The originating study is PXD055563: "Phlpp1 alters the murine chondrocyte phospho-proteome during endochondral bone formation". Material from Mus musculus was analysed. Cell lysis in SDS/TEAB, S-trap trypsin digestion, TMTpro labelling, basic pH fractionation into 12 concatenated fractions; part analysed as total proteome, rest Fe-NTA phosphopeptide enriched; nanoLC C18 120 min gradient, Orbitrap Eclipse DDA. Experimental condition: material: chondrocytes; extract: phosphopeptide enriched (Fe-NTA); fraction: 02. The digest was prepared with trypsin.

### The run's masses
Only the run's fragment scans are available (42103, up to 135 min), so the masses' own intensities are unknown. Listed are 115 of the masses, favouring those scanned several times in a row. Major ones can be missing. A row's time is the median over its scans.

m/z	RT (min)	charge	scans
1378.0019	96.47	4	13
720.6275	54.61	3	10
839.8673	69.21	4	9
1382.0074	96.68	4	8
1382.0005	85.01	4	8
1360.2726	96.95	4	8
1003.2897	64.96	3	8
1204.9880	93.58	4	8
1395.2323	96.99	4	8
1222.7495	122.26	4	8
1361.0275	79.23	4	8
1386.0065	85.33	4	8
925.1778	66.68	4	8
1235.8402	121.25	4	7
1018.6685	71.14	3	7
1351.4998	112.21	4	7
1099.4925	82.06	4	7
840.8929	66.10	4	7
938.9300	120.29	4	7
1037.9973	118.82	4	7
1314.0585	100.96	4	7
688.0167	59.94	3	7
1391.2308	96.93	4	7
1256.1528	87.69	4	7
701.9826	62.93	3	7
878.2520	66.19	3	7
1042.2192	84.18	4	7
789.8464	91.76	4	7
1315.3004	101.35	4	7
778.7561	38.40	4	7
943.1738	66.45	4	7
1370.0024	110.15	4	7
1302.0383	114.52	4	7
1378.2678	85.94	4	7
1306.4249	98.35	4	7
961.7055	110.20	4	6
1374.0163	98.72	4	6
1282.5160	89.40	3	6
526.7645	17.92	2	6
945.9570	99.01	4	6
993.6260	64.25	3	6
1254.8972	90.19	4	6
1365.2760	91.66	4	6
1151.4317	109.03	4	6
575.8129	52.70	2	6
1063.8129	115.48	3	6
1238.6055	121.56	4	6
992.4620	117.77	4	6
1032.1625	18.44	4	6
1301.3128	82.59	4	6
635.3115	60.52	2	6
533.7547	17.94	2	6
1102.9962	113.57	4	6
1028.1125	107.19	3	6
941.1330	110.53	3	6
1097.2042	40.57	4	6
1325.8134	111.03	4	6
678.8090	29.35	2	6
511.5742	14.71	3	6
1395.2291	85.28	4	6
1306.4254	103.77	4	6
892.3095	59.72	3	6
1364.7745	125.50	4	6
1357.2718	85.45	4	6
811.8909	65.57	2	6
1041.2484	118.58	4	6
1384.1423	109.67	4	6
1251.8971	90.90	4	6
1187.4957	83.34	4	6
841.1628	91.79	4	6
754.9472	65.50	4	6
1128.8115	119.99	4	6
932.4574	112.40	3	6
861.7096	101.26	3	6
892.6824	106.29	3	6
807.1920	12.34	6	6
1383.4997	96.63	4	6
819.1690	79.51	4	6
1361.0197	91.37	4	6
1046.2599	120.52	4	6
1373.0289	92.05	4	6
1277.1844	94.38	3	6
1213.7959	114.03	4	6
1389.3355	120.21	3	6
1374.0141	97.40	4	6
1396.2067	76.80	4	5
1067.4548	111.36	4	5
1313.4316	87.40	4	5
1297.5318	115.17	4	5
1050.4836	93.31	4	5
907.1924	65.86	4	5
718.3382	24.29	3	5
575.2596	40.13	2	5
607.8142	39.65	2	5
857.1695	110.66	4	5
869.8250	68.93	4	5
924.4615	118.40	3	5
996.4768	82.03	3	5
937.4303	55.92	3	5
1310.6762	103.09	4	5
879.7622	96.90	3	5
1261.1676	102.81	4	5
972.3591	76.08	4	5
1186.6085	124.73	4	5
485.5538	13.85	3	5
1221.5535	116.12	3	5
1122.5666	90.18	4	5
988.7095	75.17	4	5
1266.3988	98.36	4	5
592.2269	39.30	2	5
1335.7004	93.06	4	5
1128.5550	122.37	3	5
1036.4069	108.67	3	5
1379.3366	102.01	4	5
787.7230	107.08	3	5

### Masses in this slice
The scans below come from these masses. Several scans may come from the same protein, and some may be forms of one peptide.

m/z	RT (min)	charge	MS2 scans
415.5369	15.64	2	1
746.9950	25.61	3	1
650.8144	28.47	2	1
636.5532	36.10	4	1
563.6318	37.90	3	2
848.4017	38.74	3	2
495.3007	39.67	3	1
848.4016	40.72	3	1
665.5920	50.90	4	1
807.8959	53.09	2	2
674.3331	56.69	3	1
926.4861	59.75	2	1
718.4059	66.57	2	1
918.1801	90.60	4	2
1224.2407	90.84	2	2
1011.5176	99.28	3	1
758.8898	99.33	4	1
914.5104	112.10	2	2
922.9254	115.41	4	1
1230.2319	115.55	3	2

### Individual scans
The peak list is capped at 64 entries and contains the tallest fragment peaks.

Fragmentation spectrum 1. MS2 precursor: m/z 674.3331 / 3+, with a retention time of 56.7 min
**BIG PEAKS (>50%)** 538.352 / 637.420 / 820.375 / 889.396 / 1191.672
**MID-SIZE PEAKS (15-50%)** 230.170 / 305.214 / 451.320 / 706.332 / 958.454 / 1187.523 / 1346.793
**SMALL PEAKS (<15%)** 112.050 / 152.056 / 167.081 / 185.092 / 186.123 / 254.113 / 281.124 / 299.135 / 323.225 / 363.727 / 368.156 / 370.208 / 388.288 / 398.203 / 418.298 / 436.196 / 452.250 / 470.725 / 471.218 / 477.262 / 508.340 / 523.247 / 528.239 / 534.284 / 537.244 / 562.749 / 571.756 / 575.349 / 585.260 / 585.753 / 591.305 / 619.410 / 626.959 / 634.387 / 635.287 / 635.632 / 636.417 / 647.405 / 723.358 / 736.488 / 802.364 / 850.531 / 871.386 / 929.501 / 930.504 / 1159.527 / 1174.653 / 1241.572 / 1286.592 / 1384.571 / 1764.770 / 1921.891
Top hit: (+304.21)-GDGGDNS(+79.97)PSNVVSK(+304.21) - 0.95
Source protein: Synaptosomal-associated protein 23 (Snap23, O09044)
Identified fragments: y1 at 451.32 | y2 at 538.35 | y3 at 637.42 | y4 at 736.49 | y5 at 850.53 | b2 at 477.26 | b3 at 534.28 | b4 at 591.31 | b5 at 706.33 | b6 at 820.38 | b11 at 1384.57 | y3-18 at 619.41 | b6-18 at 802.36 | b7-98 at 889.40 | b10-98 at 1187.52 | b11-98 at 1286.59 | int. PS-18 at 167.08 | int. PS at 185.09 | int. PSN-18 at 281.12 | int. PSN at 299.14 | int. PSNV at 398.20 | tag ion at 305.21

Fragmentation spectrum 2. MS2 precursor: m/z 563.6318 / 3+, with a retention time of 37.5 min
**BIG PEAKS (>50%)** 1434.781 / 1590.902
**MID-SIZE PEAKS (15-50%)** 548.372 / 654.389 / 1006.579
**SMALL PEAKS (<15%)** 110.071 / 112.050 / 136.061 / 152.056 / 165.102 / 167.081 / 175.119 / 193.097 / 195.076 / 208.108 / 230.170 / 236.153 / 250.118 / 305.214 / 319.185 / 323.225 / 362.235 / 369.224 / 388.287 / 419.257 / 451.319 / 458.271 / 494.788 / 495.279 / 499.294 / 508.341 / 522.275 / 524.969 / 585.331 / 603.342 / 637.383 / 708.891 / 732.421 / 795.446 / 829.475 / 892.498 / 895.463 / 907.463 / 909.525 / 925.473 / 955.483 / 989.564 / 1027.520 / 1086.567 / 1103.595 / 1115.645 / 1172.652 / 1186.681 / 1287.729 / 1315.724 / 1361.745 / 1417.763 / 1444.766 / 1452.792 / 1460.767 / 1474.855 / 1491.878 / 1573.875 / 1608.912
Top hit: (+304.21)-NPS(+79.97)PPPTRPVSR - 0.90
Source protein: CDKN1A interacting zinc finger protein 1 (Ciz1, Q8VEH2)
Identified fragments: y1 at 175.12 | y4 at 458.27 | y8 at 909.53 | y9 at 1006.58 | b1 at 419.26 | y7-17 at 795.45 | y8-17 at 892.50 | y9-18(2+) at 494.79 | y9-17(2+) at 495.28 | y11-98 at 1172.65 | b3-98 at 585.33 | tag ion at 305.21

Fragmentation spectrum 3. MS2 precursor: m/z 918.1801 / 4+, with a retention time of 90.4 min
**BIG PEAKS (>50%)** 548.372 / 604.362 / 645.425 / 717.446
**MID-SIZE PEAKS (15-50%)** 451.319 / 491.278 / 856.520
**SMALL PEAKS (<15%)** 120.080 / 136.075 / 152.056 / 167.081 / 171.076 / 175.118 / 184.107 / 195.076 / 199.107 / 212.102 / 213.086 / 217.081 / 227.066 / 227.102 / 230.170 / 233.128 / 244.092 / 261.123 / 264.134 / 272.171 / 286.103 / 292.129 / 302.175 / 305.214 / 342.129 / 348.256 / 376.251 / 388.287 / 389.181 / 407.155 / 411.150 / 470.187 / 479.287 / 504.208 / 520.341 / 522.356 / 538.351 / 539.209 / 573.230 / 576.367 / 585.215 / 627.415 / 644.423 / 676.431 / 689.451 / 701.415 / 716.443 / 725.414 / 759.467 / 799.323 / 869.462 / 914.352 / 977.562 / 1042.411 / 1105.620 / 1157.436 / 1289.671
Top hit: (+304.21)-ADLIPYQDS(+79.97)PEDQDYSSTSSETPNPPK(+304.21) - 0.60; alternatively (+304.21)-ADLIPYQDSPEDQDYSS(+79.97)TSSETPNPPK(+304.21) - 0.05; alternatively (+304.21)-ADLIPYQDSPEDQDYSSTS(+79.97)SETPNPPK(+304.21) - 0.05; alternatively (+304.21)-ADLIPYQDSPEDQDYS(+79.97)STSSETPNPPK(+304.21) - 0.05
Localization is not certain.
Source protein: General transcription factor 3C polypeptide 2 (Gtf3c2, Q8BL74), if the peptide is right
Identified fragments for the leading candidate: y1 at 451.32 | y2 at 548.37 | y3 at 645.43 | y4 at 759.47 | y5 at 856.52 | y6(2+) at 479.29 | b1 at 376.25 | b2 at 491.28 | b3 at 604.36 | b4 at 717.45 | b6 at 977.56 | b7 at 1105.62 | y3-18 at 627.42 | b9-98 at 1289.67 | a1 at 348.26 | a3 at 576.37 | a4 at 689.45 | int. PN-28 at 184.11 | int. TP at 199.11 | int. PN at 212.10 | int. SE at 217.08 | int. PE at 227.10 | int. PY-28 at 233.13 | int. QD at 244.09 | int. PY at 261.12 | int. YQ-28 at 264.13 | int. YQ at 292.13 | int. PED at 342.13 | int. PYQ at 389.18 | int. YQD at 407.16 | int. PEDQ at 470.19 | int. PYQD at 504.21 | int. PEDQD at 585.22 | Imm-Y at 136.08 | tag ion at 305.21

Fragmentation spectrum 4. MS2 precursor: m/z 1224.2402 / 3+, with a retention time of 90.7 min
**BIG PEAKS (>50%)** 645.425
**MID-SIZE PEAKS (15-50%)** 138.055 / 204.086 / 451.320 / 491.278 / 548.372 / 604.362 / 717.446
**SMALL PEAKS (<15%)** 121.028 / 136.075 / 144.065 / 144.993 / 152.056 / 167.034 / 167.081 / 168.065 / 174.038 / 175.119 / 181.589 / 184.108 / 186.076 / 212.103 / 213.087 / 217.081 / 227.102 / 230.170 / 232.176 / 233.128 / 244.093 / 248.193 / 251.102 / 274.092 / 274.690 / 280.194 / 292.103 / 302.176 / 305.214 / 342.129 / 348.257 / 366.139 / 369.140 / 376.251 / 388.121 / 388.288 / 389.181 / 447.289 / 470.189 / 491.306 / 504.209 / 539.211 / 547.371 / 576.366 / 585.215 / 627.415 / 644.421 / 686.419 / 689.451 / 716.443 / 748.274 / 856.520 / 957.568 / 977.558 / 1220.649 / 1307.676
Top hit: (+304.21)-ADLIPYQDSPEDQDYSSTSS(+79.97)ETPNPPK(+304.21) picked at isotope +1 - 0.20; alternatively (+304.21)-ADLIPYQDSPEDQDYSSTS(+79.97)SETPNPPK(+304.21) picked at isotope +1 - 0.15; alternatively (+304.21)-ADLIPYQDSPEDQDYSS(+79.97)TSSETPNPPK(+304.21) picked at isotope +1 - 0.15; alternatively (+304.21)-ADLIPYQDSPEDQDYS(+79.97)STSSETPNPPK(+304.21) picked at isotope +1 - 0.15
Localization is not certain.
Source protein: General transcription factor 3C polypeptide 2 (Gtf3c2, Q8BL74), if the peptide is right
Identified fragments for the leading candidate: y1 at 451.32 | y2 at 548.37 | y2(2+) at 274.69 | y3 at 645.43 | y5 at 856.52 | y6 at 957.57 | b1 at 376.25 | b2 at 491.28 | b3 at 604.36 | b4 at 717.45 | b6 at 977.56 | b8 at 1220.65 | b9 at 1307.68 | y3-18 at 627.42 | a1 at 348.26 | a3 at 576.37 | a4 at 689.45 | int. PN-28 at 184.11 | int. PN at 212.10 | int. PE at 227.10 | int. QD at 244.09 | int. YS at 251.10 | int. PED at 342.13 | int. PYQ at 389.18 | int. PEDQ at 470.19 | int. PYQD at 504.21 | int. PEDQD at 585.22 | int. PEDQDY at 748.27 | Imm-Y at 136.08 | tag ion at 305.21

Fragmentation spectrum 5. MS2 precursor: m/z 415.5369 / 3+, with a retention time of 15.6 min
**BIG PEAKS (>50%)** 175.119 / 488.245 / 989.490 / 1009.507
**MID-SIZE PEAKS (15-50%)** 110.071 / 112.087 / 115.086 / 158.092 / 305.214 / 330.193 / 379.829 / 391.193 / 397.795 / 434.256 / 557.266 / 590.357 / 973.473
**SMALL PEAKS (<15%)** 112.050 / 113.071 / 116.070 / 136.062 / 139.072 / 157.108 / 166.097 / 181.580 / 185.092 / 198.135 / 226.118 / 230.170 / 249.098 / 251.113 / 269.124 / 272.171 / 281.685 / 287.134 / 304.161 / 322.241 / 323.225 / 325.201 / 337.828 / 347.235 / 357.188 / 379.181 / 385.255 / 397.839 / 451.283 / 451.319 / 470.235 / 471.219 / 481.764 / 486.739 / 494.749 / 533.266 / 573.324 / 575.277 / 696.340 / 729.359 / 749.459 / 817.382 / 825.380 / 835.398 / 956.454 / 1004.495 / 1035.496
Top hit: (+304.21)-ERS(+79.97)PSER - 0.99
Source protein: Aspartyl/asparaginyl beta-hydroxylase (Asph, Q8BSY0)
Identified fragments: y1 at 175.12 | y2 at 304.16 | y3 at 391.19 | y4 at 488.25 | b1 at 434.26 | b2 at 590.36 | b3(2+) at 379.18 | b5(2+) at 471.22 | y1-18 at 157.11 | y1-17 at 158.09 | y2-17 at 287.13 | y4-18 at 470.24 | y5-98 at 557.27 | y6-98(2+) at 357.19 | b3-98(2+) at 330.19 | a3 at 729.36 | Imm-R-17 at 112.09 | tag ion at 305.21

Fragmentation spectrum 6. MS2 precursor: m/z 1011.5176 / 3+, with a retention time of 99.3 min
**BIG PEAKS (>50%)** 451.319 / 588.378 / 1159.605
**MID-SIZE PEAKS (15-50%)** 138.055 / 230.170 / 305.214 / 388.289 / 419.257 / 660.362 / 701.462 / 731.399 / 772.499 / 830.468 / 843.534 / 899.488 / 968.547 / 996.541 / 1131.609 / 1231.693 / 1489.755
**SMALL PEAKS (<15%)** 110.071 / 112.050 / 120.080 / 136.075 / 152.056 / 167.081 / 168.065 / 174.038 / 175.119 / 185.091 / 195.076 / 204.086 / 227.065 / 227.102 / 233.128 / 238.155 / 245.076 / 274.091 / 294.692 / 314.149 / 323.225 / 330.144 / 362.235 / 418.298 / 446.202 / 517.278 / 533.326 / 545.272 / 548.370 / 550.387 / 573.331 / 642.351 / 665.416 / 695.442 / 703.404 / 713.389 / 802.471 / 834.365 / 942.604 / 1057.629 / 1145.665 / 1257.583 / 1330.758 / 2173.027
Top hit: (+304.21)-GGPGSAVS(+79.97)PYPSFNVSSDVAALHK(+304.21) - 0.99
Source protein: Annexin A1 (Anxa1, P10107)
Identified fragments: y1 at 451.32 | y2 at 588.38 | y2(2+) at 294.69 | y3 at 701.46 | y4 at 772.50 | y5 at 843.53 | y6 at 942.60 | y7 at 1057.63 | y9 at 1231.69 | y10 at 1330.76 | b1 at 362.24 | b2 at 419.26 | b4 at 573.33 | b5 at 660.36 | b6 at 731.40 | b7 at 830.47 | b10 at 1257.58 | b5-18 at 642.35 | b6-18 at 713.39 | b8-98 at 899.49 | b9-98 at 996.54 | b10-98 at 1159.61 | a6 at 703.40 | a7 at 802.47 | int. PS-18 at 167.08 | int. PS at 185.09 | int. PSFN at 446.20 | int. PSFNV at 545.27 | Imm-H at 110.07 | Imm-F at 120.08 | Imm-Y at 136.08 | tag ion at 305.21

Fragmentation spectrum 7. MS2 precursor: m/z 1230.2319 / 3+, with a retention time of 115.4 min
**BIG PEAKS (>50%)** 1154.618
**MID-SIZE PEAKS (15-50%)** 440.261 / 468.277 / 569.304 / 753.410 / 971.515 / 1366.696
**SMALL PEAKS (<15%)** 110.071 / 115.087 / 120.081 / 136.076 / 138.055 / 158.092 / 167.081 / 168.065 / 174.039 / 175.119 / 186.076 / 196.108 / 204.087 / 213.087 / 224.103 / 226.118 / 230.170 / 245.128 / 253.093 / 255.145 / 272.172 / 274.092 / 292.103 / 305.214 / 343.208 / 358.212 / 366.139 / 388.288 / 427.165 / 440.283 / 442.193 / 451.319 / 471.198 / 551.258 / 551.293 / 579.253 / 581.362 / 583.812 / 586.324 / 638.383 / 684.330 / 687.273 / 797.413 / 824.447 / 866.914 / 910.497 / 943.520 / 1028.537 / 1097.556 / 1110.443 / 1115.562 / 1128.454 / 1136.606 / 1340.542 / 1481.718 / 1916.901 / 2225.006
Top hit: (+304.21)-YLGDAFGS(+79.97)PQTDHGFETDPDPFLLDEPAPR - 0.50; alternatively (+304.21)-YLGDAFGSPQT(+79.97)DHGFETDPDPFLLDEPAPR - 0.40; alternatively (+304.21)-YLGDAFGSPQTDHGFET(+79.97)DPDPFLLDEPAPR - 0.10
Localization is not certain.
Source protein: Zinc finger protein 395 (Zfp395, E9Q5N9)
Identified fragments for the leading candidate: y1 at 175.12 | y2 at 272.17 | y3 at 343.21 | y4 at 440.26 | y5 at 569.30 | y6 at 684.33 | y7 at 797.41 | y8 at 910.50 | y10 at 1154.62 | y12 at 1366.70 | y13 at 1481.72 | b1 at 468.28 | b2 at 581.36 | b3 at 638.38 | b4 at 753.41 | b5 at 824.45 | b6 at 971.52 | b7 at 1028.54 | y1-17 at 158.09 | y2-17 at 255.15 | y5-18 at 551.29 | y10-18 at 1136.61 | b8-98 at 1097.56 | b14-98(2+) at 866.91 | b18-98 at 2225.01 | a1 at 440.28 | a6 at 943.52 | int. DP at 213.09 | int. PQ at 226.12 | int. PF at 245.13 | int. DH at 253.09 | int. PFL at 358.21 | int. PQTD at 442.19 | int. HGFE at 471.20 | int. PQTDH at 579.25 | int. PFLLD at 586.32 | Imm-H at 110.07 | Imm-F at 120.08 | Imm-Y at 136.08 | tag ion at 305.21

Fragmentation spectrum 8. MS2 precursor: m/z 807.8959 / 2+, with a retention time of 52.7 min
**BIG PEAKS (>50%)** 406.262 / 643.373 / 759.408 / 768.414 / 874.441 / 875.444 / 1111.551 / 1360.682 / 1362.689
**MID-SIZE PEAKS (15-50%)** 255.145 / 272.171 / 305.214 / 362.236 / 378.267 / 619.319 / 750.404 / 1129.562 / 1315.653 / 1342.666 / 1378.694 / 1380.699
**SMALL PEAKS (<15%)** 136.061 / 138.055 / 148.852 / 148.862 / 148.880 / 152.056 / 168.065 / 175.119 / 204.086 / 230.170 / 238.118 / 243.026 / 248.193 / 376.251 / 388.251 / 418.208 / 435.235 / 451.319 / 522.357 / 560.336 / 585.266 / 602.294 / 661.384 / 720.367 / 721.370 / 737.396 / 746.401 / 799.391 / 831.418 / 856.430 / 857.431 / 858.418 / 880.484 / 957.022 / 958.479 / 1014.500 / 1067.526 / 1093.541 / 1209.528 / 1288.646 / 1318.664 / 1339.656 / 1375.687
Top hit: (+304.21)-TPGT(+79.97)PGTPSYPR - 0.98
Source protein: Microtubule-associated protein 2 (Map2, P20357)
Identified fragments: y1 at 175.12 | y2 at 272.17 | y3 at 435.24 | y5 at 619.32 | y6 at 720.37 | y8 at 874.44 | y11 at 1209.53 | b1 at 406.26 | b3 at 560.34 | y2-17 at 255.15 | y3-17 at 418.21 | y5-17 at 602.29 | y8-18 at 856.43 | y10-98 at 1014.50 | y11-98 at 1111.55 | b4-98 at 643.37 | a1 at 378.27 | tag ion at 305.21

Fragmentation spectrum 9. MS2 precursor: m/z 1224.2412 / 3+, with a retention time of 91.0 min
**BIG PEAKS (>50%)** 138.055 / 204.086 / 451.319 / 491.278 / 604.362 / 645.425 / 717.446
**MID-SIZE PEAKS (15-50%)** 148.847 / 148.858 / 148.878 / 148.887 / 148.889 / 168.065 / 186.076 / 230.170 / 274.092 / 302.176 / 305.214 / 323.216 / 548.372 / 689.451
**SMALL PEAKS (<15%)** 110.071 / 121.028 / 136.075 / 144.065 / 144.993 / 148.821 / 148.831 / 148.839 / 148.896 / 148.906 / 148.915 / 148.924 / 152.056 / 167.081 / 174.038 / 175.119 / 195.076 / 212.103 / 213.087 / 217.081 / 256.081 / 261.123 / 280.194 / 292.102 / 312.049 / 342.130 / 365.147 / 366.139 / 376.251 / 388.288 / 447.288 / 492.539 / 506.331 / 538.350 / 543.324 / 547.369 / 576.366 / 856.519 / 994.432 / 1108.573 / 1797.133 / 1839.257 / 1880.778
Top hit: (+304.21)-ADLIPYQDS(+79.97)PEDQDYSSTSSETPNPPK(+304.21) picked at isotope +1 - 0.45; alternatively (+304.21)-ADLIPY(+79.97)QDSPEDQDYSSTSSETPNPPK(+304.21) picked at isotope +1 - 0.20; alternatively (+304.21)-ADLIPYQDSPEDQDYSSTSSET(+79.97)PNPPK(+304.21) picked at isotope +1 - 0.10
Localization is not certain.
Source protein: General transcription factor 3C polypeptide 2 (Gtf3c2, Q8BL74), if the peptide is right
Identified fragments for the leading candidate: y1 at 451.32 | y2 at 548.37 | y3 at 645.43 | y3(2+) at 323.22 | y5 at 856.52 | b1 at 376.25 | b2 at 491.28 | b3 at 604.36 | b4 at 717.45 | a3 at 576.37 | a4 at 689.45 | int. PED at 342.13 | Imm-Y at 136.08 | tag ion at 305.21

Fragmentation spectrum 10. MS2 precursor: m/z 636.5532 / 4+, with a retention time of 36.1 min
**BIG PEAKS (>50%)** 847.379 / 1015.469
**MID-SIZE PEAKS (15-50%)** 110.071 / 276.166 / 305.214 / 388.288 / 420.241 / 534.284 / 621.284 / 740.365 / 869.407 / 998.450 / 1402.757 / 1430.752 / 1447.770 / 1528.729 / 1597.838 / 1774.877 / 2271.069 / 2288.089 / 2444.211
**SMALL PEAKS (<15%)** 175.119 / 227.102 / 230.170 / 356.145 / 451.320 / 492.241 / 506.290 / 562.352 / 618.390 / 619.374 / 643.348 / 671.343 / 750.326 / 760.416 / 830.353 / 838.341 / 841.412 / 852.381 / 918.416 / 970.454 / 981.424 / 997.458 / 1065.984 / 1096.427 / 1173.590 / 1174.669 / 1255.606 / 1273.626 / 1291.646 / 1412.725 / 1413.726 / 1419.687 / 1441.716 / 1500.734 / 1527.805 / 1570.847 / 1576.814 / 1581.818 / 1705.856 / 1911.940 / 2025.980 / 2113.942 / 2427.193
Top hit: (+304.21)-DNHS(+79.97)EEK(+304.21)PAPEESETR - 0.99
Source protein: Sushi domain containing 5 (Susd5, G3UW60)
Identified fragments: y1 at 175.12 | y2 at 276.17 | y4 at 492.24 | y5 at 621.28 | y6 at 750.33 | y7 at 847.38 | y8 at 918.42 | y9 at 1015.47 | y10 at 1447.77 | y11 at 1576.81 | y12 at 1705.86 | b1 at 420.24 | b2 at 534.28 | b3 at 671.34 | b4 at 838.34 | b6 at 1096.43 | b7 at 1528.73 | y7-17 at 830.35 | y9-18 at 997.46 | y13-98 at 1774.88 | y14-98 at 1911.94 | y15-98 at 2025.98 | b4-98 at 740.37 | b5-98 at 869.41 | b6-98 at 998.45 | b7-98 at 1430.75 | b8-98 at 1527.81 | a2 at 506.29 | a3 at 643.35 | a7 at 1500.73 | int. PE at 227.10 | int. PEE at 356.15 | int. EK(+304.21) at 562.35 | Imm-H at 110.07 | tag ion at 305.21

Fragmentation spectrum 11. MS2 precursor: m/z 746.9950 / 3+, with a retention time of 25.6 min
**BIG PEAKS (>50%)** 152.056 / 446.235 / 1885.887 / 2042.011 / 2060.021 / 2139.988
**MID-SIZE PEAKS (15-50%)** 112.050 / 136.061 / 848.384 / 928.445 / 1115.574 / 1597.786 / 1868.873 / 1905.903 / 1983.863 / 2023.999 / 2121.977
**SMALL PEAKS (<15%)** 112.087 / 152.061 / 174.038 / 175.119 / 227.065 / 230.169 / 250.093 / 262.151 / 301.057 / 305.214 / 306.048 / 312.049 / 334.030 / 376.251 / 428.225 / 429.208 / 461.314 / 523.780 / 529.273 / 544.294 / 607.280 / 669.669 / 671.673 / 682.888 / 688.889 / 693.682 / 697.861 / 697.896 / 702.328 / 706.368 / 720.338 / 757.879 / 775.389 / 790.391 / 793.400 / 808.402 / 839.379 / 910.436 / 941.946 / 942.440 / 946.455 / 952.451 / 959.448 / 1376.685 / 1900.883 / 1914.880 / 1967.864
Top hit: (+304.21)-AENSSPRS(+79.97)PSSQT(+79.97)PSSR - 0.95
Source protein: Denticleless protein homolog (Dtl, Q3TLR7)
Identified fragments: y1 at 175.12 | y2 at 262.15 | y4 at 446.24 | b1 at 376.25 | b4 at 706.37 | b5 at 793.40 | b7(2+) at 523.78 | b8(2+) at 607.28 | y4-18 at 428.23 | y4-17 at 429.21 | y5-98 at 529.27 | y9-98 at 928.45 | b5-18 at 775.39 | b8-98 at 1115.57 | b12-98(2+) at 757.88 | b13-98(2+) at 848.38 | Imm-R-17 at 112.09 | tag ion at 305.21

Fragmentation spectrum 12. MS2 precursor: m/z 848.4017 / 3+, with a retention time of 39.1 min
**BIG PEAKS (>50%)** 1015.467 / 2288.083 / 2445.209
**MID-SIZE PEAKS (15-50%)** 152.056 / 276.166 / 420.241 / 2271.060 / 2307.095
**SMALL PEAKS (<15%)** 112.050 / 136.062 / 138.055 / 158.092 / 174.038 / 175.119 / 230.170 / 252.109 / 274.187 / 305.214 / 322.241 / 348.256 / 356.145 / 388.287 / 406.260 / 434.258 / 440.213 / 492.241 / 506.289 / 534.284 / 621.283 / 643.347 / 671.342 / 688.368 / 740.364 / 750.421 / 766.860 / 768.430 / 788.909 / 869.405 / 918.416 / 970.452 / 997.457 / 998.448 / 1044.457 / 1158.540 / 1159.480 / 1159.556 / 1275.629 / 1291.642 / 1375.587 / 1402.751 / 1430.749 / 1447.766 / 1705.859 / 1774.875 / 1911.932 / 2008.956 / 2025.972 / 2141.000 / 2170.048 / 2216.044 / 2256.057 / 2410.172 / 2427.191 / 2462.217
The same neutral mass as scan 10, in a different charge state, but 3 min later. Shared peaks include that scan's y1, y2, y4, y5, y8, y9, y10 and y12.
Top hit: (+304.21)-DNHS(+79.97)EEK(+304.21)PAPEESETR - 0.99
Source protein: Sushi domain containing 5 (Susd5, G3UW60)
Identified fragments: y1 at 175.12 | y2 at 276.17 | y4 at 492.24 | y5 at 621.28 | y8 at 918.42 | y9 at 1015.47 | y10 at 1447.77 | y11(2+) at 788.91 | y12 at 1705.86 | b1 at 420.24 | b2 at 534.28 | b3 at 671.34 | y1-17 at 158.09 | y9-18 at 997.46 | y13-98 at 1774.88 | y14-98 at 1911.93 | y15-98 at 2025.97 | b4-98 at 740.36 | b5-98 at 869.41 | b6-98 at 998.45 | b7-98 at 1430.75 | b14-98 at 2170.05 | a2 at 506.29 | a3 at 643.35 | int. NH at 252.11 | int. PEE at 356.15 | tag ion at 305.21

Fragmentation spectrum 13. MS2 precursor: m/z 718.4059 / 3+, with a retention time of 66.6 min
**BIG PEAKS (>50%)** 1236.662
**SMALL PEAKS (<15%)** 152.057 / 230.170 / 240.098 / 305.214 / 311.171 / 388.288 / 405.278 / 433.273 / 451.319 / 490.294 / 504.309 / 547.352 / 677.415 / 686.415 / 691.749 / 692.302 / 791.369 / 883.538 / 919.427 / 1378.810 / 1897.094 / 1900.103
Top hit: (+304.21)-VTDGISK(+304.21)S(+79.97)PEK(+304.21) - 0.45; alternatively (+304.21)-VTDGIS(+79.97)K(+304.21)SPEK(+304.21) - 0.10
Localization is not certain.
Source protein: Microtubule-associated protein 2 (Map2, P20357), if the peptide is right
Identified fragments for the leading candidate: y1 at 451.32 | y3 at 677.42 | b8-98 at 1378.81 | tag ion at 305.21

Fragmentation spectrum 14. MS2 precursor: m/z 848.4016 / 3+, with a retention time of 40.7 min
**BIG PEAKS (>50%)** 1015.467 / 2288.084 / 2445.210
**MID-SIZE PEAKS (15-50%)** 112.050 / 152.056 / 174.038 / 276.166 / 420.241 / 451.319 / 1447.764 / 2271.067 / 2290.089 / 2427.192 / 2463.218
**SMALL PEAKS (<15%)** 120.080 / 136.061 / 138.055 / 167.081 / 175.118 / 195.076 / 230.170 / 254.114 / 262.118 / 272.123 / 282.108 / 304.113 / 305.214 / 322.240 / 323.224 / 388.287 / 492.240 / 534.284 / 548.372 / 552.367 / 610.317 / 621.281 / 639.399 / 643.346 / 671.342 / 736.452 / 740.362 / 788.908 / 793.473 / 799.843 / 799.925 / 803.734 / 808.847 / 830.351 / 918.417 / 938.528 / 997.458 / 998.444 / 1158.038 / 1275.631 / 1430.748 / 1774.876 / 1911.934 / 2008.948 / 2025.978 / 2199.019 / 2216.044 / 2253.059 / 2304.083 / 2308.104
The same precursor as scan 12, but 2 min later. The peaks in common include scan 12's y1, y2, y4, y5, y8, y9, y10 and y11(2+).
Top hit: (+304.21)-DNHS(+79.97)EEK(+304.21)PAPEESETR - 0.99
Source protein: Sushi domain containing 5 (Susd5, G3UW60)
Identified fragments: y1 at 175.12 | y2 at 276.17 | y4 at 492.24 | y5 at 621.28 | y8 at 918.42 | y9 at 1015.47 | y10 at 1447.76 | y11(2+) at 788.91 | b1 at 420.24 | b2 at 534.28 | b3 at 671.34 | y7-17 at 830.35 | y9-18 at 997.46 | y13-98 at 1774.88 | y14-98 at 1911.93 | y15-98 at 2025.98 | b4-98 at 740.36 | b6-98 at 998.44 | b7-98 at 1430.75 | b9-98(2+) at 799.93 | a3 at 643.35 | tag ion at 305.21

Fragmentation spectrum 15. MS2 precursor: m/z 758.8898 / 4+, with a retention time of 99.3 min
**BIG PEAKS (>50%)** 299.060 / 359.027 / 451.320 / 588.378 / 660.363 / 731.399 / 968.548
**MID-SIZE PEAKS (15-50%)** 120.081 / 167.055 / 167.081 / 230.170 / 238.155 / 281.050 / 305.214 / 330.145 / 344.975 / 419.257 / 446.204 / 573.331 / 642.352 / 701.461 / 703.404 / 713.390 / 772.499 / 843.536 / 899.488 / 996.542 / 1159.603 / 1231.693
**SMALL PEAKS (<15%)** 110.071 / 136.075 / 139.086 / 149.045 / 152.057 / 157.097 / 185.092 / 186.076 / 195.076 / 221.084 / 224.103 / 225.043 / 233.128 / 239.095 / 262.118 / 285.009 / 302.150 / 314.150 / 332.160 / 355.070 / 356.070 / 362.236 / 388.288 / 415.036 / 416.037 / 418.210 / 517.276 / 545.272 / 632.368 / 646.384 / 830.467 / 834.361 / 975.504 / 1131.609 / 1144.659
Same neutral mass as scan 6, at another charge and at about the same time. Recurring here: that scan's b6, b7, y1, y2, y3, y4, y5 and y9.
Top hit: (+304.21)-GGPGSAVS(+79.97)PYPSFNVSSDVAALHK(+304.21) - 0.98
Source protein: Annexin A1 (Anxa1, P10107)
Identified fragments: y1 at 451.32 | y2 at 588.38 | y3 at 701.46 | y4 at 772.50 | y5 at 843.54 | y8 at 1144.66 | y9 at 1231.69 | b1 at 362.24 | b2 at 419.26 | b4 at 573.33 | b5 at 660.36 | b6 at 731.40 | b7 at 830.47 | b5-18 at 642.35 | b6-18 at 713.39 | b8-98 at 899.49 | b9-98 at 996.54 | b10-98 at 1159.60 | a5 at 632.37 | a6 at 703.40 | int. PS-28 at 157.10 | int. PS-18 at 167.08 | int. PS at 185.09 | int. FN at 262.12 | int. PSF-18 at 314.15 | int. PSF at 332.16 | int. PSFN at 446.20 | int. PSFNV at 545.27 | Imm-H at 110.07 | Imm-F at 120.08 | Imm-Y at 136.08 | tag ion at 305.21

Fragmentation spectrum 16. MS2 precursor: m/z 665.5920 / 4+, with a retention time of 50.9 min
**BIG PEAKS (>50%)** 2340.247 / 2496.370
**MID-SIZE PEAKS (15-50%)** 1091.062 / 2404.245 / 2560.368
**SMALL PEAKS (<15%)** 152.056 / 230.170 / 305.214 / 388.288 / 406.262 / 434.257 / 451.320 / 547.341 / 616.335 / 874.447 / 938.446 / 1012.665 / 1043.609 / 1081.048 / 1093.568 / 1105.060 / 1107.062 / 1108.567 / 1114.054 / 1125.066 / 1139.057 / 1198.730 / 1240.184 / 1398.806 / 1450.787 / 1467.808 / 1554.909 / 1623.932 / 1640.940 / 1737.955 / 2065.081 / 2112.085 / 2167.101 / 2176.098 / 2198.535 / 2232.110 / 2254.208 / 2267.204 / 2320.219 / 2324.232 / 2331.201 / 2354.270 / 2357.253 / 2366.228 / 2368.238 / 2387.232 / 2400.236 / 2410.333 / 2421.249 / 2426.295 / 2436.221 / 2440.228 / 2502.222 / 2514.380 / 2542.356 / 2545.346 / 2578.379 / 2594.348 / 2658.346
Top hit: (+304.21)-ELM(+15.99)EDS(+79.97)RAEGEK(+304.21)EK(+304.21) - 0.90
Source protein: Sushi domain containing 5 (Susd5, G3UW60)
Identified fragments: y1 at 451.32 | y3 at 1012.67 | y5 at 1198.73 | y7 at 1398.81 | y8 at 1554.91 | b1 at 434.26 | b2 at 547.34 | b5 at 938.45 | y9-98 at 1623.93 | b5-64 at 874.45 | a1 at 406.26 | tag ion at 305.21

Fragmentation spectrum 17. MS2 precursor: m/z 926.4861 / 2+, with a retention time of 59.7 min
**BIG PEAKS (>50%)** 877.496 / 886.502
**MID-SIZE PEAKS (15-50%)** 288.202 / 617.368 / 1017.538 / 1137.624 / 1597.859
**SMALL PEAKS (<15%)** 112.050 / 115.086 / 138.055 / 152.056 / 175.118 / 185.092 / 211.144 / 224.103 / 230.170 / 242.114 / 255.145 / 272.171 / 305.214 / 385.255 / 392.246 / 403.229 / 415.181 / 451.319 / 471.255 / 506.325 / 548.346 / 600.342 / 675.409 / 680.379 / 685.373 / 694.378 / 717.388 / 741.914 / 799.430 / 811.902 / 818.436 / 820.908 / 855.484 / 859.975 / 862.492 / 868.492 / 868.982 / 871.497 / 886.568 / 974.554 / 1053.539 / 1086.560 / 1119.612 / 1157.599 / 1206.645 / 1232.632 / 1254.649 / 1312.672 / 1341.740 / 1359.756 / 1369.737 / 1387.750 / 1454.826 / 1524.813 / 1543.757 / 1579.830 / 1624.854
Top hit: (+304.21)-SRS(+79.97)PLQPTSEIPR - 0.99
Source protein: E3 ubiquitin-protein ligase RLIM (Rlim, Q9WTV7)
Identified fragments: y1 at 175.12 | y2 at 272.17 | y3 at 385.26 | y7 at 799.43 | y10 at 1137.62 | b1 at 392.25 | b2 at 548.35 | b6 at 1053.54 | y2-17 at 255.15 | y10-18 at 1119.61 | y11-98 at 1206.65 | b3-98 at 617.37 | b10-98 at 1369.74 | b10-98(2+) at 685.37 | b11-98(2+) at 741.91 | prec-98(2+) at 877.50 | int. PL at 211.14 | int. PTSE at 415.18 | tag ion at 305.21

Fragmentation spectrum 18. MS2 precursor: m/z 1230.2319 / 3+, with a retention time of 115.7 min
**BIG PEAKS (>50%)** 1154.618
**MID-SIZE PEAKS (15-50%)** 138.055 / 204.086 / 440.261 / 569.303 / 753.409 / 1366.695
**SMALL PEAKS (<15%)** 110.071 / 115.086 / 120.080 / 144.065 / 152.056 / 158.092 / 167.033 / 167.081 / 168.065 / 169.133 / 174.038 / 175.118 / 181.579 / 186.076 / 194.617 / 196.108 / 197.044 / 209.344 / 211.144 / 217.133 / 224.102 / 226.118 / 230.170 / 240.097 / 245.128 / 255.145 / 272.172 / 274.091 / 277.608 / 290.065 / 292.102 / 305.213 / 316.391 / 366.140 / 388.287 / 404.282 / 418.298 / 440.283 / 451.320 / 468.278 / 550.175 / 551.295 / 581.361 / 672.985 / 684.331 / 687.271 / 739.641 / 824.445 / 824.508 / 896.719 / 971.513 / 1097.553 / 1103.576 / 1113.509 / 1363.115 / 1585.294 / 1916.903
Top hit: (+304.21)-YLGDAFGS(+79.97)PQTDHGFETDPDPFLLDEPAPR - 0.80; alternatively (+304.21)-YLGDAFGSPQTDHGFET(+79.97)DPDPFLLDEPAPR - 0.05
Localization is not certain.
Source protein: Zinc finger protein 395 (Zfp395, E9Q5N9)
Identified fragments for the leading candidate: y1 at 175.12 | y2 at 272.17 | y4 at 440.26 | y5 at 569.30 | y6 at 684.33 | y10 at 1154.62 | y12 at 1366.70 | b1 at 468.28 | b2 at 581.36 | b4 at 753.41 | b5 at 824.45 | b6 at 971.51 | y1-17 at 158.09 | y2-17 at 255.15 | y5-18 at 551.30 | b8-98 at 1097.55 | a1 at 440.28 | int. PF-28 at 217.13 | int. PQ at 226.12 | int. PF at 245.13 | Imm-H at 110.07 | Imm-F at 120.08 | tag ion at 305.21

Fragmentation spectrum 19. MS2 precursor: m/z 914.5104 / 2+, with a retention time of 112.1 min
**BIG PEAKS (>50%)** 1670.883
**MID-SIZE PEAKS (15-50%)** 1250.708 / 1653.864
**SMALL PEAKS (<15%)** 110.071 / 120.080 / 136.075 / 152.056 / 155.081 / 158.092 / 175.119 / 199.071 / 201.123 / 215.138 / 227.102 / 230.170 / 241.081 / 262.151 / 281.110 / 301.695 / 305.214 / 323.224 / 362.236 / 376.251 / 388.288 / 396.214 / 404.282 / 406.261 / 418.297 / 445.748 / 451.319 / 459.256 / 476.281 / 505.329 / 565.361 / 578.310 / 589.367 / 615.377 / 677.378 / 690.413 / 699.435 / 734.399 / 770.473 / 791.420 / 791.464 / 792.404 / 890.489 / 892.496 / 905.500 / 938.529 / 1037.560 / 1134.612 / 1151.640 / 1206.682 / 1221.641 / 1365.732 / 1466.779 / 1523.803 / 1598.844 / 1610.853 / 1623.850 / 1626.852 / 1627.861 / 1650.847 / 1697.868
Top hit: (+304.21)-GTDVNVFTTILTSR - 0.99
Source protein: Annexin A1 (Anxa1, P10107)
Identified fragments: y1 at 175.12 | y2 at 262.15 | y4 at 476.28 | y5 at 589.37 | y6 at 690.41 | y7 at 791.46 | y8 at 938.53 | y10 at 1151.64 | y11 at 1250.71 | y12 at 1365.73 | y13 at 1466.78 | b1 at 362.24 | b3 at 578.31 | b4 at 677.38 | b5 at 791.42 | b6 at 890.49 | b7 at 1037.56 | y1-17 at 158.09 | y4-17 at 459.26 | y10-17 at 1134.61 | b9-18 at 1221.64 | prec-18(2+) at 905.50 | Imm-F at 120.08 | tag ion at 305.21

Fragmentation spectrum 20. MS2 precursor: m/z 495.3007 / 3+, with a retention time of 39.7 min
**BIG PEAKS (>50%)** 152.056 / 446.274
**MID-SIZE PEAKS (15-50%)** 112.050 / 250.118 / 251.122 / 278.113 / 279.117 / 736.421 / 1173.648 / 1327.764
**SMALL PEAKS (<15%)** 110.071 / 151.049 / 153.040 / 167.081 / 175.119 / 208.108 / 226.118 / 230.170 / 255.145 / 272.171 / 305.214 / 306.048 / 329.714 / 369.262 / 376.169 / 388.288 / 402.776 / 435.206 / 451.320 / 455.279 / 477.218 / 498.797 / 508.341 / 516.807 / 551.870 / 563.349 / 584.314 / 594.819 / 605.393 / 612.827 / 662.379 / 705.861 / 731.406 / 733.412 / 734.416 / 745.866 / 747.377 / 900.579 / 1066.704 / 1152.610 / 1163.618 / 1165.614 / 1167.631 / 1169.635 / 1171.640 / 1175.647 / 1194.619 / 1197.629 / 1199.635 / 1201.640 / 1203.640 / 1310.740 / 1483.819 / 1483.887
Top hit: (+304.21)-K(+304.21)YPQSPR - 0.90
Source protein: Aspartyl/asparaginyl beta-hydroxylase (Asph, Q8BSY0)
Identified fragments: y1 at 175.12 | y2 at 272.17 | y5 at 584.31 | y6 at 747.38 | b1(2+) at 369.26 | b2 at 900.58 | b4(2+) at 563.35 | y2-17 at 255.15 | prec at 1483.89 | tag ion at 305.21

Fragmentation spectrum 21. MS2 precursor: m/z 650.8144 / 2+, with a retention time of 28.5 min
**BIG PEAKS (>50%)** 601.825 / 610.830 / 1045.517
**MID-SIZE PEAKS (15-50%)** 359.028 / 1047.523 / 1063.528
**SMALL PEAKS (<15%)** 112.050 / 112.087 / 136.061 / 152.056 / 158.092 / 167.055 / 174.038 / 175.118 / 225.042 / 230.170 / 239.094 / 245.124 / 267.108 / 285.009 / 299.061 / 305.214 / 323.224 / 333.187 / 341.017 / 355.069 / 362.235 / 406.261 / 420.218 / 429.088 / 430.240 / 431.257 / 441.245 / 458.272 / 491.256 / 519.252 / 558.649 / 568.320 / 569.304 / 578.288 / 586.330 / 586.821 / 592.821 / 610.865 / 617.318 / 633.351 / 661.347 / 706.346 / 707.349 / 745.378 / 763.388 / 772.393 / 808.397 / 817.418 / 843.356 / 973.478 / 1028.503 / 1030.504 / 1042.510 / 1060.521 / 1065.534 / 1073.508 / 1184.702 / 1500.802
Top hit: (+304.21)-GS(+79.97)GEQPVSR - 0.99
Source protein: Sushi domain containing 5 (Susd5, G3UW60)
Identified fragments: y1 at 175.12 | y4 at 458.27 | y5 at 586.33 | y7 at 772.39 | b1 at 362.24 | b5 at 843.36 | y1-17 at 158.09 | y2-17 at 245.12 | y4-17 at 441.25 | y5-18 at 568.32 | y5-17 at 569.30 | b2-98 at 431.26 | b4-98 at 617.32 | b5-98 at 745.38 | prec-98(2+) at 601.83 | Imm-R-17 at 112.09 | tag ion at 305.21

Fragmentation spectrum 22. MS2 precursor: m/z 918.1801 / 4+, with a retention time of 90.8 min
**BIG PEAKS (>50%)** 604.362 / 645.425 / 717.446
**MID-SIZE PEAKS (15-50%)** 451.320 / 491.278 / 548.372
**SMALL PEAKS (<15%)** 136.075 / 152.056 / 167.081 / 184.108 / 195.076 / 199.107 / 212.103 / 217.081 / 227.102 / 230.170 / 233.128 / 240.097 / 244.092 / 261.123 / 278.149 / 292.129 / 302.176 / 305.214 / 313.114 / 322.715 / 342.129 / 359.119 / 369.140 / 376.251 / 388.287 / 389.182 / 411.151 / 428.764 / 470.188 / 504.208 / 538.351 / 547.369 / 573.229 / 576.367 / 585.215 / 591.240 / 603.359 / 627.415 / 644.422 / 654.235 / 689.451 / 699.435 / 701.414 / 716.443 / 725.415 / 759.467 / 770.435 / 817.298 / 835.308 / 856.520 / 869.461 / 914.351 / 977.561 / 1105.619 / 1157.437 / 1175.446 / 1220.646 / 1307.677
Top hit: (+304.21)-ADLIPYQDSPEDQDYSSTSSET(+79.97)PNPPK(+304.21) - 0.30; alternatively (+304.21)-ADLIPYQDSPEDQDYSSTSS(+79.97)ETPNPPK(+304.21) - 0.15; alternatively (+304.21)-ADLIPYQDSPEDQDYSS(+79.97)TSSETPNPPK(+304.21) - 0.15; alternatively (+304.21)-ADLIPYQDSPEDQDYSSTS(+79.97)SETPNPPK(+304.21) - 0.10
Localization is not certain.
Source protein: General transcription factor 3C polypeptide 2 (Gtf3c2, Q8BL74), if the peptide is right
Identified fragments for the leading candidate: y1 at 451.32 | y2 at 548.37 | y3 at 645.43 | y4 at 759.47 | y5 at 856.52 | y5(2+) at 428.76 | b1 at 376.25 | b2 at 491.28 | b3 at 604.36 | b4 at 717.45 | b6 at 977.56 | b7 at 1105.62 | b8 at 1220.65 | b9 at 1307.68 | y3-18 at 627.42 | b4-18 at 699.44 | a3 at 576.37 | a4 at 689.45 | int. PN-28 at 184.11 | int. PE-28 at 199.11 | int. PN at 212.10 | int. SE at 217.08 | int. PE at 227.10 | int. PY-28 at 233.13 | int. QD at 244.09 | int. PY at 261.12 | int. YQ at 292.13 | int. PED at 342.13 | int. DQD at 359.12 | int. PYQ at 389.18 | int. PEDQ at 470.19 | int. PYQD at 504.21 | int. PEDQD at 585.22 | int. PYQDS at 591.24 | Imm-Y at 136.08 | tag ion at 305.21

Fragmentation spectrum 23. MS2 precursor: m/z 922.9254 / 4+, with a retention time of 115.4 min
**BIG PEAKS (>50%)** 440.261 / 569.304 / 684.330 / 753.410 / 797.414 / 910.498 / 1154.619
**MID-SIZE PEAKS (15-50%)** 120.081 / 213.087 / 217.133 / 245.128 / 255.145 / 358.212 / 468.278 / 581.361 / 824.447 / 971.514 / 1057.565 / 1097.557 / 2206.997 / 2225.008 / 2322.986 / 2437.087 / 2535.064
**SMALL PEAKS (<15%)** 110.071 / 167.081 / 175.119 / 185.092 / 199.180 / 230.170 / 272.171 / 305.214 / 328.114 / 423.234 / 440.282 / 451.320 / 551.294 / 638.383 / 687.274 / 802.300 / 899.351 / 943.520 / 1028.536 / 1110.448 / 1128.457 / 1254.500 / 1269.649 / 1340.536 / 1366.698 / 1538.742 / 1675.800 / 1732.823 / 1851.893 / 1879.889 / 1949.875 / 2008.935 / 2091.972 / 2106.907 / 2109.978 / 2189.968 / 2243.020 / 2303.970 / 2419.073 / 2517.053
Top hit: (+304.21)-YLGDAFGS(+79.97)PQTDHGFETDPDPFLLDEPAPR - 0.95
Source protein: Zinc finger protein 395 (Zfp395, E9Q5N9)
Identified fragments: y1 at 175.12 | y2 at 272.17 | y4 at 440.26 | y5 at 569.30 | y6 at 684.33 | y7 at 797.41 | y8 at 910.50 | y9 at 1057.57 | y10 at 1154.62 | y11 at 1269.65 | y12 at 1366.70 | b1 at 468.28 | b2 at 581.36 | b3 at 638.38 | b4 at 753.41 | b5 at 824.45 | b6 at 971.51 | b7 at 1028.54 | b16 at 2106.91 | b18 at 2322.99 | b20 at 2535.06 | y2-17 at 255.15 | y4-17 at 423.23 | y5-18 at 551.29 | b8-98 at 1097.56 | b12-98 at 1538.74 | b13-98 at 1675.80 | b14-98 at 1732.82 | b15-98 at 1879.89 | b16-98 at 2008.94 | b17-98 at 2109.98 | b18-98 at 2225.01 | b20-98 at 2437.09 | b20-18 at 2517.05 | a1 at 440.28 | a6 at 943.52 | int. DP-28 at 185.09 | int. DP at 213.09 | int. PF-28 at 217.13 | int. PF at 245.13 | int. DPD at 328.11 | int. PFL at 358.21 | Imm-H at 110.07 | Imm-F at 120.08 | tag ion at 305.21

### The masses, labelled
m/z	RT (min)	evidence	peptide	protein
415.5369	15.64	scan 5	(+304.21)-ERS(+79.97)PSER	Asph
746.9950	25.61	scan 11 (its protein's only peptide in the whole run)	(+304.21)-AENSSPRS(+79.97)PSSQT(+79.97)PSSR	Dtl (rests on one peptide)
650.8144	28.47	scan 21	(+304.21)-GS(+79.97)GEQPVSR	Susd5
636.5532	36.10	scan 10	(+304.21)-DNHS(+79.97)EEK(+304.21)PAPEESETR	Susd5
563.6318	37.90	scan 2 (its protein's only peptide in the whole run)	(+304.21)-NPS(+79.97)PPPTRPVSR	Ciz1 (rests on one peptide)
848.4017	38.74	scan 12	(+304.21)-DNHS(+79.97)EEK(+304.21)PAPEESETR	Susd5
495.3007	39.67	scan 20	(+304.21)-K(+304.21)YPQSPR	Asph
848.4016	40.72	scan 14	(+304.21)-DNHS(+79.97)EEK(+304.21)PAPEESETR	Susd5
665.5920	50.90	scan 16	(+304.21)-ELM(+15.99)EDS(+79.97)RAEGEK(+304.21)EK(+304.21)	Susd5
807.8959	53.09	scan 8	(+304.21)-TPGT(+79.97)PGTPSYPR	Map2
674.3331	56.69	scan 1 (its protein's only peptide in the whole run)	(+304.21)-GDGGDNS(+79.97)PSNVVSK(+304.21)	Snap23 (rests on one peptide)
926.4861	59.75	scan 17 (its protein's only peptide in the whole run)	(+304.21)-SRS(+79.97)PLQPTSEIPR	Rlim (rests on one peptide)
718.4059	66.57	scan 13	(+304.21)-VTDGISK(+304.21)S(+79.97)PEK(+304.21) (only a guess)	Map2, if the peptide is right
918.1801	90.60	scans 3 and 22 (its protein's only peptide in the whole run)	(+304.21)-ADLIPYQDS(+79.97)PEDQDYSSTSSETPNPPK(+304.21) (uncertain)	Gtf3c2, if the peptide is right (rests on one peptide)
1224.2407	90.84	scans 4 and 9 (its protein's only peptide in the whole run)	(+304.21)-ADLIPYQDS(+79.97)PEDQDYSSTSSETPNPPK(+304.21) picked at isotope +1 (only a guess)	Gtf3c2, if the peptide is right (rests on one peptide)
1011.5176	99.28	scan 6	(+304.21)-GGPGSAVS(+79.97)PYPSFNVSSDVAALHK(+304.21)	Anxa1
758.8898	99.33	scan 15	(+304.21)-GGPGSAVS(+79.97)PYPSFNVSSDVAALHK(+304.21)	Anxa1
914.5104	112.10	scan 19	(+304.21)-GTDVNVFTTILTSR	Anxa1
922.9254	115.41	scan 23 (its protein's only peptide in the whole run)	(+304.21)-YLGDAFGS(+79.97)PQTDHGFETDPDPFLLDEPAPR	Zfp395 (rests on one peptide)
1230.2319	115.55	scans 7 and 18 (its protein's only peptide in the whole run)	(+304.21)-YLGDAFGS(+79.97)PQTDHGFETDPDPFLLDEPAPR (site uncertain)	Zfp395 (rests on one peptide)

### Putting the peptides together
- Scans 5 and 20: 2 peptides of Aspartyl/asparaginyl beta-hydroxylase (Asph, Q8BSY0). These scans cover residues 120-126 and 353-359 of its 741 residues.
- Scans 6, 15 and 19: 2 peptides of Annexin A1 (Anxa1, P10107). These scans cover residues 30-53 and 215-228 of its 346 residues.
- Scans 10, 12, 14, 16 and 21: 3 peptides of Sushi domain containing 5 (Susd5, G3UW60). These scans cover residues 100-108, 218-231 and 318-333 of its 619 residues.